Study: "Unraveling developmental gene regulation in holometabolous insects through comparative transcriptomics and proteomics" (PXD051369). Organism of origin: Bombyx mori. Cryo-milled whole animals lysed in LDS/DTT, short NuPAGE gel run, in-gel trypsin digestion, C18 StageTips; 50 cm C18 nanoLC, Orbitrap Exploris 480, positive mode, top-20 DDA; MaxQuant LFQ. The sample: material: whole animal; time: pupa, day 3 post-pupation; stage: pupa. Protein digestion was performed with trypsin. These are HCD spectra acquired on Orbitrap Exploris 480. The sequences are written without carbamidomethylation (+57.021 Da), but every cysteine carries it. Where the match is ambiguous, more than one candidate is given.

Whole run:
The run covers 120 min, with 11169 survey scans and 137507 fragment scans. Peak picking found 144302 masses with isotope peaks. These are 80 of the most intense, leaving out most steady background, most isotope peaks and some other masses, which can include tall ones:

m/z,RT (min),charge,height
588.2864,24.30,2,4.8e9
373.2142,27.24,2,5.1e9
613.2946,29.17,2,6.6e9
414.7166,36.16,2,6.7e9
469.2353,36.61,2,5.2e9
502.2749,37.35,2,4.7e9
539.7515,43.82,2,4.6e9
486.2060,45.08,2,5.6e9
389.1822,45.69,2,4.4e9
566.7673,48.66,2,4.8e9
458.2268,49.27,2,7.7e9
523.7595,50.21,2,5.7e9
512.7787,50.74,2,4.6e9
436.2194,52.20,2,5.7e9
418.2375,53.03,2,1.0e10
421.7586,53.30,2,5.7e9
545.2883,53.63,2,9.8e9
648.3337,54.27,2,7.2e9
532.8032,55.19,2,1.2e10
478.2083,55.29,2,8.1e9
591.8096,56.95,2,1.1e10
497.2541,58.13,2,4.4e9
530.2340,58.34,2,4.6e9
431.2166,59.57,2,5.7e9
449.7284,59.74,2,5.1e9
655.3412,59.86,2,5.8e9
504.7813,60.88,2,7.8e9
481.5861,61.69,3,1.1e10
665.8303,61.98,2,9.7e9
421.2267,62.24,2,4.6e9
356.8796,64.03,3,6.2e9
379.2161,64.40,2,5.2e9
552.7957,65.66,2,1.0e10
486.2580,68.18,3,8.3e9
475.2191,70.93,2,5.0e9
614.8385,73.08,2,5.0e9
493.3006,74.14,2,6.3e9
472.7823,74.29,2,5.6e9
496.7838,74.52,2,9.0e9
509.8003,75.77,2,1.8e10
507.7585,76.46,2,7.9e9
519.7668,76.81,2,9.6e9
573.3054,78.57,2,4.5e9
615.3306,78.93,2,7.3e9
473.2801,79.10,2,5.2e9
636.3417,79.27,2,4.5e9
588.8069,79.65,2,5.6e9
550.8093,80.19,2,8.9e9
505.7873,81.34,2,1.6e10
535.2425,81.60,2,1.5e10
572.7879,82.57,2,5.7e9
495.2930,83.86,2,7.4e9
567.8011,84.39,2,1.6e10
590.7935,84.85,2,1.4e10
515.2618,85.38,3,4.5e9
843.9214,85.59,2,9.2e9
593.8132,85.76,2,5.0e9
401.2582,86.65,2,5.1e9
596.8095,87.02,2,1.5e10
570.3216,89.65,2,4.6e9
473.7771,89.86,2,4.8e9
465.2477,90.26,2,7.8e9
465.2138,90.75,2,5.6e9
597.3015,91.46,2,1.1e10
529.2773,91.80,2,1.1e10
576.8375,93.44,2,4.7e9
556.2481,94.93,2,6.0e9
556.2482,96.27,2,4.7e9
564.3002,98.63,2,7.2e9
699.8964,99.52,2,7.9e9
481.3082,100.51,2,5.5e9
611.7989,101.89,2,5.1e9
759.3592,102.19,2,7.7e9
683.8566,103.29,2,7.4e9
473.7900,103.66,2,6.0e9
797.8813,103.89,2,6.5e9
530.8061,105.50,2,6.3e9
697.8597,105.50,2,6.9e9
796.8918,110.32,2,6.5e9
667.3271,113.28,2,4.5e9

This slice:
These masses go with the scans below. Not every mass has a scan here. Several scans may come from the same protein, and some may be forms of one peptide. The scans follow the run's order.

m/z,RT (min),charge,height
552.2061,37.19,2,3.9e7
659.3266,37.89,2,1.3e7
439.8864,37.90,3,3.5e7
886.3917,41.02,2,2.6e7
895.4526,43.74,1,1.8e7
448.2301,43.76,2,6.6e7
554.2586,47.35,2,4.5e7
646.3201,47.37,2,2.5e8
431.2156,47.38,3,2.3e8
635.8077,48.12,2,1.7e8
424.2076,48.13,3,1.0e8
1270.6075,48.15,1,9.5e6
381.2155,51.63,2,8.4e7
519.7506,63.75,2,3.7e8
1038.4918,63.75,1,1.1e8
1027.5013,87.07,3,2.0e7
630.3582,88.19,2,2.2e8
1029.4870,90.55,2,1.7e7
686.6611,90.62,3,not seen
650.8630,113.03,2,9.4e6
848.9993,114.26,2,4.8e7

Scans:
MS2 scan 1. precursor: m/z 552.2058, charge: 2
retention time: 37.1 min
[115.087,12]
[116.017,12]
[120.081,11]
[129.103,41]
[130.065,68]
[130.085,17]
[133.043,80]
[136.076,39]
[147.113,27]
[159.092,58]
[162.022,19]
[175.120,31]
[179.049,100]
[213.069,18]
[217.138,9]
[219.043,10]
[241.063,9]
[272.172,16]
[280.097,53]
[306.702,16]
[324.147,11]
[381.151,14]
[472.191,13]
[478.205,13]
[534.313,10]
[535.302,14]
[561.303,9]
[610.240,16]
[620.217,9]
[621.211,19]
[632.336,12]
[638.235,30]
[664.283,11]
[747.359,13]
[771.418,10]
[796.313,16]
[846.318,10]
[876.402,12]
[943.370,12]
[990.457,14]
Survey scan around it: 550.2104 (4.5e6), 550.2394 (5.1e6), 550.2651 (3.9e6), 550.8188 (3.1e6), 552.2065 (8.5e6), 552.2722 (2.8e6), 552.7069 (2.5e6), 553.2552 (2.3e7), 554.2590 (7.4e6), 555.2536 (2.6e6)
Ranking: {"CPNEHWTC": "almost certain, 99%"}
Protein: Uncharacterized protein (A0A8R2ALN4)
Peaks accounted for:
133.043 → a1
159.092 → immonium W
179.049 → y1
280.097 → y2
324.147 → HW internal
381.151 → NEH internal
472.191 → y7++
478.205 → PNEH internal
610.240 → a5
621.211 → b5-NH3
638.235 → b5
664.283 → PNEHW internal
846.318 → y6
943.370 → y7

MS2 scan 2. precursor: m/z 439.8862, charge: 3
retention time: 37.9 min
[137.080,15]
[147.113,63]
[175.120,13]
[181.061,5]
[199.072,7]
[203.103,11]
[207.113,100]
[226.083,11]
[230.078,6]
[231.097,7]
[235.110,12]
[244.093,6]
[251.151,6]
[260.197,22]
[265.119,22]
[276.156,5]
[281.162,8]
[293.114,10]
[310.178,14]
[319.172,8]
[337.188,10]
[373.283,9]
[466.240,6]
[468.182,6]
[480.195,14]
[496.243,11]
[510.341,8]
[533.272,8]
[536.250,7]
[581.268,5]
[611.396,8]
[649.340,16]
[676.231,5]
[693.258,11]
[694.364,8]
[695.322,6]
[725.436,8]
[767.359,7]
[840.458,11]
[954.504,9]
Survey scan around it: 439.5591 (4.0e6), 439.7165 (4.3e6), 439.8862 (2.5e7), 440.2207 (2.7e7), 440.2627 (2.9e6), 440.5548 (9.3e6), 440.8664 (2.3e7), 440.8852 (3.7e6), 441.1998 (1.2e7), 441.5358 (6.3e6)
Ranking: {"AYENDNTHILK": "almost certain, 99%"}
Protein: Dipeptidyl peptidase 3 (101739960, A0A8R1WH64)
Peaks accounted for:
147.113 → y1
207.113 → a2
226.083 → EN-H2O internal
230.078 → ND internal
235.110 → b2
244.093 → EN internal
251.151 → HI internal
260.197 → y2
265.119 → YE-CO internal
293.114 → YE internal
373.283 → y3
466.240 → NTHI internal
468.182 → DNTH internal
510.341 → y4
533.272 → y9-H2O++
611.396 → y5
725.436 → y6
840.458 → y7
954.504 → y8

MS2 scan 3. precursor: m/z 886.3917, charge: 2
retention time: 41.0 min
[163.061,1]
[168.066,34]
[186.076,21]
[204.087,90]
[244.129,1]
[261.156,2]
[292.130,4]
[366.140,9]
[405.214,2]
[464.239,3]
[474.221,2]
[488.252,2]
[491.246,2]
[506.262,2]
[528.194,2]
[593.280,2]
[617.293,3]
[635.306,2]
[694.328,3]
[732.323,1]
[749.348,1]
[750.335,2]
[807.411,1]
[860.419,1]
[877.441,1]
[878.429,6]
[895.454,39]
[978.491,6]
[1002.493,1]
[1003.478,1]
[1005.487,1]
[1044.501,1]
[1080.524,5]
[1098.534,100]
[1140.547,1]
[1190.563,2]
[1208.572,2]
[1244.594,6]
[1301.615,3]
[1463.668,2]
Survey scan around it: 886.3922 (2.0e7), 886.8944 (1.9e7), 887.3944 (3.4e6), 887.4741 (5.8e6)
Ranking: {"SGFLTEN[Glycan:HexNAc2Hex2Fuc1]K": "highly likely, 90%"}
Protein: Uncharacterized protein (A0A8R2ALN4)
Peaks accounted for:
168.066 → oxonium HexNAc-2H2O
186.076 → oxonium HexNAc-H2O
204.087 → oxonium HexNAc
244.129 → y2-NH3
261.156 → y2
292.130 → b3
366.140 → oxonium HexHexNAc
405.214 → b4
474.221 → y4-NH3
488.252 → b5-H2O
491.246 → y4
506.262 → b5
528.194 → oxonium Hex2HexNAc
617.293 → b6-H2O
635.306 → b6
732.323 → b7-NH3
749.348 → b7
895.454 → Y0
1098.534 → Y1
1244.594 → Y1+Fuc
1301.615 → Y2
1463.668 → Y3

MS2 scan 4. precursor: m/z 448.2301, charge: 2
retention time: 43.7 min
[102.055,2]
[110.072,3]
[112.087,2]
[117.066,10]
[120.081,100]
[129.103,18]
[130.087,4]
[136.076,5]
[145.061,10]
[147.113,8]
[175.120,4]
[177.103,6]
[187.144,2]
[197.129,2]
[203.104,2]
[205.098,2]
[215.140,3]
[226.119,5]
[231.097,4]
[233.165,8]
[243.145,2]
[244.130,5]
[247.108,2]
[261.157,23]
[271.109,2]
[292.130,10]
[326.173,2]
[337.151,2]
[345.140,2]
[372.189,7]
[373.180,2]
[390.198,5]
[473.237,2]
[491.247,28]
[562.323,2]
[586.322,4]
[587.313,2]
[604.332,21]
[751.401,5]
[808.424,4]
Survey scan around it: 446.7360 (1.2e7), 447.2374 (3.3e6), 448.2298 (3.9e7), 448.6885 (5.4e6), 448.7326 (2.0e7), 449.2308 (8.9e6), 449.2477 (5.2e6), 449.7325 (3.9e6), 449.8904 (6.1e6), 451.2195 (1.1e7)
Ranking: {"SGFLTENK": "almost certain, 99%"}
Protein: Uncharacterized protein (A0A8R2ALN4)
Peaks accounted for:
102.055 → immonium E
117.066 → a2
120.081 → immonium F
129.103 → y1-H2O
130.087 → y1-NH3
145.061 → b2
147.113 → y1
177.103 → GF-CO internal
187.144 → LT-CO internal
197.129 → LT-H2O internal
203.104 → TE-CO internal
205.098 → GF internal
215.140 → LT internal
231.097 → TE internal
243.145 → y2-H2O
244.130 → y2-NH3
261.157 → y2
292.130 → b3
345.140 → TEN internal
372.189 → y3-H2O
390.198 → y3
473.237 → y4-H2O
491.247 → y4
586.322 → y5-H2O
604.332 → y5
751.401 → y6
808.424 → y7

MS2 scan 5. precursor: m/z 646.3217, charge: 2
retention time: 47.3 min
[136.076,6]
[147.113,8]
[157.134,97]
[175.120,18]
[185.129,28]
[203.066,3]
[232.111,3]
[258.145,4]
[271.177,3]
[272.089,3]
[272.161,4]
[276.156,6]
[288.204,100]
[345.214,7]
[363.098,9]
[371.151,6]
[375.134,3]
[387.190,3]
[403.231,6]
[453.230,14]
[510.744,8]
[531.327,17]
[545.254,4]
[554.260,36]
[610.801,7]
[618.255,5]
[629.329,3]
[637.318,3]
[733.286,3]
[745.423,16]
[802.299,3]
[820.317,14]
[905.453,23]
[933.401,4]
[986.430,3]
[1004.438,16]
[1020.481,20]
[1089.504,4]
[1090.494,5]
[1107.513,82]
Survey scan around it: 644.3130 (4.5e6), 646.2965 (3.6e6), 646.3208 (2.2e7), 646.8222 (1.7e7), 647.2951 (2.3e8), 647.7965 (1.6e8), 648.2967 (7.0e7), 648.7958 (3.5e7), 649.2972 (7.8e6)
Ranking: {"AISDCVDKDLR": "almost certain, 99%"}
Protein: Uncharacterized protein (A0A8R2ALN4)
Peaks accounted for:
157.134 → a2
175.120 → y1
185.129 → b2
203.066 → SD internal
271.177 → y2-NH3
272.161 → b3
288.204 → y2
363.098 → SDC internal
375.134 → DCV internal
387.190 → b4
403.231 → y3
453.230 → y7++
510.744 → y8++
531.327 → y4
545.254 → y9-H2O++
554.260 → y9++
610.801 → y10++
629.329 → y5-NH3
637.318 → prec-H2O++
745.423 → y6
905.453 → y7
986.430 → b9-H2O
1004.438 → b9
1020.481 → y8
1089.504 → y9-H2O
1090.494 → y9-NH3
1107.513 → y9

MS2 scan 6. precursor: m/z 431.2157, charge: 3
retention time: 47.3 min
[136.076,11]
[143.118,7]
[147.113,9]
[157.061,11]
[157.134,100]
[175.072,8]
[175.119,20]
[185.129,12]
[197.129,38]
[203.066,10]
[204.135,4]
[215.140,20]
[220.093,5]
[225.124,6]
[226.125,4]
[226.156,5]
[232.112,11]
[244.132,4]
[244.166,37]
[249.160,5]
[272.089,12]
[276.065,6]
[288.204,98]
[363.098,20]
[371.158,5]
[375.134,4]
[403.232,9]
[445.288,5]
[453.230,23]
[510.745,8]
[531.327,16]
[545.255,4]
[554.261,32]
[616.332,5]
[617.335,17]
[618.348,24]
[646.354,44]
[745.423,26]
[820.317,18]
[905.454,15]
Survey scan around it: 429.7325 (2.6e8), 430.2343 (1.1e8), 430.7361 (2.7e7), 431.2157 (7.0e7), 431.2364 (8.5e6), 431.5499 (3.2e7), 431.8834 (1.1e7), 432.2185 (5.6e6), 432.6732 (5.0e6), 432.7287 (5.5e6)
The same neutral mass as scan 5, in a different charge state and at about the same time. The peaks in common include scan 5's y2, y3, y4, y6, y7, y7++, y8++ and y9++.
Ranking: {"AISDCVDKDLR": "almost certain, 99%"}
Protein: Uncharacterized protein (A0A8R2ALN4)
Peaks accounted for:
157.134 → a2
175.072 → SD-CO internal
175.119 → y1
185.129 → b2
203.066 → SD internal
244.132 → DK internal
244.166 → a3
276.065 → DC internal
288.204 → y2
363.098 → SDC internal
375.134 → DCV internal
403.232 → y3
453.230 → y7++
510.745 → y8++
531.327 → y4
545.255 → y9-H2O++
554.261 → y9++
646.354 → y5
745.423 → y6
905.454 → y7

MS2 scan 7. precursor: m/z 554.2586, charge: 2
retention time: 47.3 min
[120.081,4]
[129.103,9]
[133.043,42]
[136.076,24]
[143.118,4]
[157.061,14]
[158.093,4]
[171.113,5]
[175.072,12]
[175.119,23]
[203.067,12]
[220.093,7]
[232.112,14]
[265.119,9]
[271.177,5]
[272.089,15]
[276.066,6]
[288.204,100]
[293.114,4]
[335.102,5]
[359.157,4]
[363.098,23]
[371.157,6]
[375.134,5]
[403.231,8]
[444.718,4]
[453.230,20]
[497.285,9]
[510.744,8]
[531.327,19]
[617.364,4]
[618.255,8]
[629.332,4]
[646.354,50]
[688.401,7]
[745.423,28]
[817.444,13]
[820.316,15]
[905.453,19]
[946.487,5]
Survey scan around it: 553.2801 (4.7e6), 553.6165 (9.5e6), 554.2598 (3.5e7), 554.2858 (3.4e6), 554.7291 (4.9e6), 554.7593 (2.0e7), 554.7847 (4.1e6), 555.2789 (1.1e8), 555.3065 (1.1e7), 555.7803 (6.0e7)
Against scan 6, the neutral mass is about 184.12 Da lighter. The two peak together, so the shorter may have broken off the longer in the ion source. The peaks in common include scan 6's y2, y3, y4, y5, y6, y7, y7++ and y8++.
Ranking: {"SDCVDKDLR": "almost certain, 99%"}
Protein: Uncharacterized protein (A0A8R2ALN4)
Peaks accounted for:
133.043 → immonium C(cam)
158.093 → y1-NH3
175.072 → a2
175.119 → y1
203.067 → b2
271.177 → y2-NH3
276.066 → DC internal
288.204 → y2
335.102 → a3
359.157 → DKD internal
363.098 → b3
375.134 → DCV internal
403.231 → y3
444.718 → y7-NH3++
453.230 → y7++
510.744 → y8++
531.327 → y4
629.332 → y5-NH3
646.354 → y5
745.423 → y6
820.316 → b7
905.453 → y7

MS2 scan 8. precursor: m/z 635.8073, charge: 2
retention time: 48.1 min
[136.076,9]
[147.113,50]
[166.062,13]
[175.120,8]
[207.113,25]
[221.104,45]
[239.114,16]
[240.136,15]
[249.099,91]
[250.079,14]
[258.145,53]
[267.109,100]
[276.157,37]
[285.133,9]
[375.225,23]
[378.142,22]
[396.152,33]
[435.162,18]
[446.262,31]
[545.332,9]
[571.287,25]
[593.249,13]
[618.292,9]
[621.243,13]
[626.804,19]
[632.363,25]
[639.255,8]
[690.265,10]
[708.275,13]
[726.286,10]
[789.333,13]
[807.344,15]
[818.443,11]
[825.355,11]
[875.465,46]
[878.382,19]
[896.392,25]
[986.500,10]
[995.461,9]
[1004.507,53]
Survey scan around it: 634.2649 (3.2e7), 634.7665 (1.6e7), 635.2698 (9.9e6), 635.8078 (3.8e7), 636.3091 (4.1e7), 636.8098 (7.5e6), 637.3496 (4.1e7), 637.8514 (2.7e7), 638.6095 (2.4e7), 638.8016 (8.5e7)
Ranking: {"EHEGWSVAVEK": "almost certain, 99%"}
Protein: Uncharacterized protein (A0A8R2ALN4)
Peaks accounted for:
147.113 → y1
239.114 → a2
249.099 → b2-H2O
258.145 → y2-H2O
267.109 → b2
276.157 → y2
375.225 → y3
378.142 → b3-H2O
396.152 → b3
435.162 → b4-H2O
446.262 → y4
545.332 → y5
571.287 → y10++
621.243 → b5-H2O
626.804 → prec-H2O++
632.363 → y6
639.255 → b5
708.275 → b6-H2O
726.286 → b6
807.344 → b7-H2O
818.443 → y7
825.355 → b7
875.465 → y8
878.382 → b8-H2O
896.392 → b8
986.500 → y9-H2O
995.461 → b9
1004.507 → y9

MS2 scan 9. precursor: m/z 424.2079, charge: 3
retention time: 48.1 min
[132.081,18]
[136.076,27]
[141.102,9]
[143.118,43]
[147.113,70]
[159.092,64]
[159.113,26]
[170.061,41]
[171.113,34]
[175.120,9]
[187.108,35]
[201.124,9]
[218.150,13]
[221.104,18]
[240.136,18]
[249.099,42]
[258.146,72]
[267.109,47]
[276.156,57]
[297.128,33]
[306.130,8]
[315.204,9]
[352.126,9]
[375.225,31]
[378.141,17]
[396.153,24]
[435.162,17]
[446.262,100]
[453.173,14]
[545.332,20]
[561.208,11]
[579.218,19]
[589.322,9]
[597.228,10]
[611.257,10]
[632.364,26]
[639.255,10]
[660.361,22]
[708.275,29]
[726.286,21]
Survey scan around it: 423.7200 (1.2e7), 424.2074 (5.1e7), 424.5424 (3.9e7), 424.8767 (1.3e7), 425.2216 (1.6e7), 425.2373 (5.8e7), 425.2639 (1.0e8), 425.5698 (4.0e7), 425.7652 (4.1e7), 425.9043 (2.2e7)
Same neutral mass as scan 8, at another charge and at about the same time. The peaks in common include scan 8's b5, b6, y1, y2, y3, y4, y5 and y6.
Ranking: {"EHEGWSVAVEK": "almost certain, 99%"}
Protein: Uncharacterized protein (A0A8R2ALN4)
Peaks accounted for:
143.118 → VA-CO internal
147.113 → y1
159.092 → immonium W
159.113 → SV-CO internal
171.113 → VA internal
187.108 → SV internal
249.099 → b2-H2O
258.146 → y2-H2O
267.109 → b2
276.156 → y2
375.225 → y3
378.141 → b3-H2O
396.153 → b3
435.162 → b4-H2O
446.262 → y4
453.173 → b4
545.332 → y5
611.257 → a5
632.364 → y6
639.255 → b5
708.275 → b6-H2O
726.286 → b6

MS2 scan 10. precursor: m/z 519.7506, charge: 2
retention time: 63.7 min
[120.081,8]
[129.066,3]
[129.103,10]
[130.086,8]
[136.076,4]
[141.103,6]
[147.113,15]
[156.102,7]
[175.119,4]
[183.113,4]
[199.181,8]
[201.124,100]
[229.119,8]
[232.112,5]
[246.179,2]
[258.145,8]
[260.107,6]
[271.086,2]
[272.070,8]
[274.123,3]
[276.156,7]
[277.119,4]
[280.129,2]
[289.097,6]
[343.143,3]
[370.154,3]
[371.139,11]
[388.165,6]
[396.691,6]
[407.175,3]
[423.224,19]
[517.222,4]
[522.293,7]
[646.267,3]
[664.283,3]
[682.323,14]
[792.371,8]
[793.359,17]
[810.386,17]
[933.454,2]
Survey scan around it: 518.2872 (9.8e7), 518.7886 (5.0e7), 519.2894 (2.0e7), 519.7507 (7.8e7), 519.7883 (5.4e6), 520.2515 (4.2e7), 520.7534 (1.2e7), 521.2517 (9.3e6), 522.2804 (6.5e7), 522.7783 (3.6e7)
Ranking: {"DIQCVFEK": "almost certain, 99%"}
Protein: Uncharacterized protein (A0A8R2ALN4)
Peaks accounted for:
120.081 → immonium F
129.103 → y1-H2O
130.086 → y1-NH3
147.113 → y1
201.124 → a2
229.119 → b2
232.112 → CV-CO internal
258.145 → y2-H2O
260.107 → CV internal
276.156 → y2
277.119 → FE internal
289.097 → QC internal
388.165 → QCV internal
396.691 → y6-H2O++
407.175 → CVF internal
423.224 → y3
522.293 → y4
682.323 → y5
792.371 → y6-H2O
793.359 → y6-NH3
810.386 → y6

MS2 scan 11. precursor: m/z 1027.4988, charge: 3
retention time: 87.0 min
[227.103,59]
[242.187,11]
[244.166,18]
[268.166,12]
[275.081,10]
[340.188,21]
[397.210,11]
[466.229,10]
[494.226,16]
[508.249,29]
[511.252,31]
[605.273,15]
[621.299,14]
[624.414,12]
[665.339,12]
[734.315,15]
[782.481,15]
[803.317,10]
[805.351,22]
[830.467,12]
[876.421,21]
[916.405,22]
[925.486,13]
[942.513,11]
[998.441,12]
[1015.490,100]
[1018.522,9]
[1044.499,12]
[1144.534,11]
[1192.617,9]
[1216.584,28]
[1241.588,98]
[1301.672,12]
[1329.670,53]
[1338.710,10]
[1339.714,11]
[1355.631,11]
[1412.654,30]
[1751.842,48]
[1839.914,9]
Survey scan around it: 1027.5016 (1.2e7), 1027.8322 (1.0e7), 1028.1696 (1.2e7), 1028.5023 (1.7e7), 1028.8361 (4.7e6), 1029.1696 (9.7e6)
Ranking: {"ATLKPISACCNIPELGNPEPLAECSNPK": "almost certain, 99%"}
Protein: Uncharacterized protein (A0A8R2ALN4)
Peaks accounted for:
227.103 → PE internal
242.187 → LK internal
244.166 → y2
268.166 → b3-H2O
275.081 → CN internal
340.188 → IPE internal
397.210 → PELG internal
508.249 → y9++
511.252 → PELGN internal
605.273 → y5
621.299 → y11++
624.414 → b6
665.339 → b12++
734.315 → y6
782.481 → b8
805.351 → y7
876.421 → y16++
925.486 → b9-NH3
942.513 → b9
1015.490 → y9
1144.534 → y10
1216.584 → b11
1241.588 → y11
1301.672 → a12
1329.670 → b12
1355.631 → y12
1412.654 → y13
1751.842 → y16
1839.914 → b17

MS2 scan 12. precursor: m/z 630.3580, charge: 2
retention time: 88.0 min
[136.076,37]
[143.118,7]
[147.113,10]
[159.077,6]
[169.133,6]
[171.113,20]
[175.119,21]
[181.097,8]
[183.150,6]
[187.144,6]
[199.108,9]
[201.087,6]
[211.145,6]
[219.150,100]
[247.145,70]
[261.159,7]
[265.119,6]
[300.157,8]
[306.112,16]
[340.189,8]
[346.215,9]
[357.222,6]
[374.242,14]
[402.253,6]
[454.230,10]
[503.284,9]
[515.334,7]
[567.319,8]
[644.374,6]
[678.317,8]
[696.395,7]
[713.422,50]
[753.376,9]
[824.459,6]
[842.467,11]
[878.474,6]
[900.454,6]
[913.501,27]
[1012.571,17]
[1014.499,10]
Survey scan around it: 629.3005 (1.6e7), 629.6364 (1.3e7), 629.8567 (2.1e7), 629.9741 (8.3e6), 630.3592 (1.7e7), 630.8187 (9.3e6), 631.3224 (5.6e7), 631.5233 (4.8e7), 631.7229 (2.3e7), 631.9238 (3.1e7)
Ranking: {"VFVAEPLENLK isolated at M+1": "almost certain, 99%"}
Protein: Dipeptidyl peptidase 3 (101739960, A0A8R1WH64)
Peaks accounted for:
143.118 → VA-CO internal
147.113 → y1
171.113 → VA internal
183.150 → PL-CO internal
201.087 → AE internal
211.145 → PL internal
219.150 → a2
247.145 → b2
300.157 → VAE internal
340.189 → EPL internal
346.215 → b3
374.242 → y3
454.230 → PLEN internal
503.284 → y4
567.319 → PLENL internal
696.395 → y6-NH3
713.422 → y6
824.459 → y7-H2O
842.467 → y7
913.501 → y8
1012.571 → y9

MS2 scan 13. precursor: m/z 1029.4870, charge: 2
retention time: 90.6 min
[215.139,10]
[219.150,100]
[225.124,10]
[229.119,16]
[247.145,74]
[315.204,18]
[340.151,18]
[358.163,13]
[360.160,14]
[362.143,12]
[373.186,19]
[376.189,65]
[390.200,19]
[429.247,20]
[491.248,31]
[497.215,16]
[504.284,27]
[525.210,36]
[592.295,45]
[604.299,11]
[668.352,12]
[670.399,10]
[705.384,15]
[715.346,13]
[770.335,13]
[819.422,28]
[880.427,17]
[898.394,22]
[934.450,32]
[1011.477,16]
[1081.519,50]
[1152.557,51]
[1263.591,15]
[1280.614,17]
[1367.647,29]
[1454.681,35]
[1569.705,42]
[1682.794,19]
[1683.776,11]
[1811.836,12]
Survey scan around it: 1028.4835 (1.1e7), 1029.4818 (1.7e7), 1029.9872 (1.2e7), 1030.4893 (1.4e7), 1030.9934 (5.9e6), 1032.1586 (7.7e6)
Ranking: {"FVELDSSQAFDNLTTNEK": "almost certain, 99%"}
Protein: Dipeptidyl peptidase 3 (101739960, A0A8R1WH64)
Peaks accounted for:
215.139 → LT internal
219.150 → a2
229.119 → VE internal
247.145 → b2
340.151 → ELD-H2O internal
358.163 → ELD internal
376.189 → b3
390.200 → y3
491.248 → y4
592.295 → y5
604.299 → b5
705.384 → y6
819.422 → y7
934.450 → y8
1081.519 → y9
1152.557 → y10
1263.591 → y11-NH3
1280.614 → y11
1367.647 → y12
1454.681 → y13
1569.705 → y14
1682.794 → y15
1811.836 → y16

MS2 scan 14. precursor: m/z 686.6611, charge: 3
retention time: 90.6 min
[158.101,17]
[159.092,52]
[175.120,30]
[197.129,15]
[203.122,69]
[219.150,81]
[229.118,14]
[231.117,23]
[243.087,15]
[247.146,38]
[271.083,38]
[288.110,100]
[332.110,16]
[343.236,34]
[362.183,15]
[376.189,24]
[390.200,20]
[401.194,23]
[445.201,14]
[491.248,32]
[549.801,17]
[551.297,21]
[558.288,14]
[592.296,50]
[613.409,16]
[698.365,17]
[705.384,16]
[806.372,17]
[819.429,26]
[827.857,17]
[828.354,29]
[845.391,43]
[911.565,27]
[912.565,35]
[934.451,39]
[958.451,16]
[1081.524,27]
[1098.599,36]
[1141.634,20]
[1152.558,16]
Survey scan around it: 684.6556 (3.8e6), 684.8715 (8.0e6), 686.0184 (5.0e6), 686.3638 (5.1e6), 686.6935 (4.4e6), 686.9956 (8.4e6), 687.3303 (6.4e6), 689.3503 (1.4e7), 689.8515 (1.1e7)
Same neutral mass as scan 13, in a different charge state and at about the same time. The peaks in common include that scan's y3, y4, y5, y6, y7, y8, y9 and y10.
Ranking: {"FVELDSSQAFDNLTTNEK": "almost certain, 99%"}
Protein: Dipeptidyl peptidase 3 (101739960, A0A8R1WH64)
Peaks accounted for:
219.150 → a2
247.146 → b2
376.189 → b3
390.200 → y3
491.248 → y4
592.296 → y5
705.384 → y6
819.429 → y7
934.451 → y8
1081.524 → y9
1152.558 → y10

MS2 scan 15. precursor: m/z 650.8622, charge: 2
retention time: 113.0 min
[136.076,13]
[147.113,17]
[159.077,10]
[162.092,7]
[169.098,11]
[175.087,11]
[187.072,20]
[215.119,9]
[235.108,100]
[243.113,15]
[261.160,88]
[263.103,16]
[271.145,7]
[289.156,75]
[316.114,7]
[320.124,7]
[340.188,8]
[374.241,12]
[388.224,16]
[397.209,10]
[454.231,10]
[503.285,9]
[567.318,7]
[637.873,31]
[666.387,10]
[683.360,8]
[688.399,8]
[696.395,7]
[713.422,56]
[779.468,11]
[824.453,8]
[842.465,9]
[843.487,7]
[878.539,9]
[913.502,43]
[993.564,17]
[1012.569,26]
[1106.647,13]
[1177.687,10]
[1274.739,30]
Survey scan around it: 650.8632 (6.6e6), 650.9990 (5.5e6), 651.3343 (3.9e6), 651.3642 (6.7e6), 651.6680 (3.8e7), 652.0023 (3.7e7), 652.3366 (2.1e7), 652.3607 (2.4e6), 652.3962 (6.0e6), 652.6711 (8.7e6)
Ranking: {"[Acetyl]-VFVAEPLENLK": "highly likely, 85%", "something unlisted": "less likely, 15%"}
Protein: Dipeptidyl peptidase 3 (101739960, A0A8R1WH64)
Peaks accounted for:
147.113 → y1
261.160 → a2
271.145 → b2-H2O
289.156 → b2
340.188 → EPL internal
374.241 → y3
388.224 → b3
397.209 → VAEP internal
454.231 → PLEN internal
503.285 → y4
567.318 → PLENL internal
696.395 → y6-NH3
713.422 → y6
824.453 → y7-H2O
842.465 → y7
913.502 → y8
1012.569 → y9

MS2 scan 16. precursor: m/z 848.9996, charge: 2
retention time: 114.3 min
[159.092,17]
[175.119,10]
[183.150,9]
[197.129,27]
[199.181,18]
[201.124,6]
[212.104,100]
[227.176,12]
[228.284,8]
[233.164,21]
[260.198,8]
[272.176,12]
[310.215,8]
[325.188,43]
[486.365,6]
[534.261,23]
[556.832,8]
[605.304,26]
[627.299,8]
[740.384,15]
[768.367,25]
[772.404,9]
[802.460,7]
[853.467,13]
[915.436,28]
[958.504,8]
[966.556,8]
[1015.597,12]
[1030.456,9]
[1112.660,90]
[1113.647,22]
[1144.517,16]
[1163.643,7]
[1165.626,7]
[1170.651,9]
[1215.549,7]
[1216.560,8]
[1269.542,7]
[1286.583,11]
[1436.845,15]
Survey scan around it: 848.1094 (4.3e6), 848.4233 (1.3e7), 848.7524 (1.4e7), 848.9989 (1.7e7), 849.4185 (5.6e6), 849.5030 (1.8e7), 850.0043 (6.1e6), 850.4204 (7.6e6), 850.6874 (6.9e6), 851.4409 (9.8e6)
Ranking: {"FIPNLPAESLELILK": "highly likely, 85%", "something unlisted": "less likely, 15%"}
Protein: Dipeptidyl peptidase 3 (101739960, A0A8R1WH64)
Peaks accounted for:
233.164 → a2
260.198 → y2
325.188 → IPN internal
486.365 → y4
556.832 → y10++
627.299 → PAESLE internal
1015.597 → y9
1112.660 → y10
1436.845 → y13

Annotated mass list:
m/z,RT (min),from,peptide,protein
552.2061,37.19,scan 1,CPNEHWTC,Uncharacterized protein (A0A8R2ALN4)
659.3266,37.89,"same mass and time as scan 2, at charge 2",AYENDNTHILK,Dipeptidyl peptidase 3 (A0A8R1WH64)
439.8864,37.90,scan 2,AYENDNTHILK,Dipeptidyl peptidase 3 (A0A8R1WH64)
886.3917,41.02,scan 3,SGFLTEN[Glycan:HexNAc2Hex2Fuc1]K,Uncharacterized protein (A0A8R2ALN4)
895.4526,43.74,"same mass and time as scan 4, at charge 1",SGFLTENK,Uncharacterized protein (A0A8R2ALN4)
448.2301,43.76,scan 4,SGFLTENK,Uncharacterized protein (A0A8R2ALN4)
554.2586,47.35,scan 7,SDCVDKDLR,Uncharacterized protein (A0A8R2ALN4)
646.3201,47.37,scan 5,AISDCVDKDLR,Uncharacterized protein (A0A8R2ALN4)
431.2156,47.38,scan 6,AISDCVDKDLR,Uncharacterized protein (A0A8R2ALN4)
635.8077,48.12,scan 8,EHEGWSVAVEK,Uncharacterized protein (A0A8R2ALN4)
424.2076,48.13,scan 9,EHEGWSVAVEK,Uncharacterized protein (A0A8R2ALN4)
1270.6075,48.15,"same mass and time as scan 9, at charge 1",EHEGWSVAVEK,Uncharacterized protein (A0A8R2ALN4)
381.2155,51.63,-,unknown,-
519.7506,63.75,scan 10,DIQCVFEK,Uncharacterized protein (A0A8R2ALN4)
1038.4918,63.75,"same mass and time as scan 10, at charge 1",DIQCVFEK,Uncharacterized protein (A0A8R2ALN4)
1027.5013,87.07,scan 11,ATLKPISACCNIPELGNPEPLAECSNPK,Uncharacterized protein (A0A8R2ALN4)
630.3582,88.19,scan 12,VFVAEPLENLK isolated at M+1,Dipeptidyl peptidase 3 (A0A8R1WH64)
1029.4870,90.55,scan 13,FVELDSSQAFDNLTTNEK,Dipeptidyl peptidase 3 (A0A8R1WH64)
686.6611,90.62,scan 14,FVELDSSQAFDNLTTNEK,Dipeptidyl peptidase 3 (A0A8R1WH64)
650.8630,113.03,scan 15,[Acetyl]-VFVAEPLENLK,Dipeptidyl peptidase 3 (A0A8R1WH64)
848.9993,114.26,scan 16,FIPNLPAESLELILK,Dipeptidyl peptidase 3 (A0A8R1WH64)

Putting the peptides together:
- Scans 1, 3, 4, 5, 6, 7, 8, 9, 10 and 11: 7 peptides of Uncharacterized protein (A0A8R2ALN4). These scans cover residues 18-45, 52-67, 84-105 and 129-136 of its 136 residues.
- Scans 2, 12, 13, 14, 15 and 16: 4 peptides of Dipeptidyl peptidase 3 (101739960, A0A8R1WH64). These scans cover residues 60-77, 112-122, 160-174 and 178-188 of its 766 residues.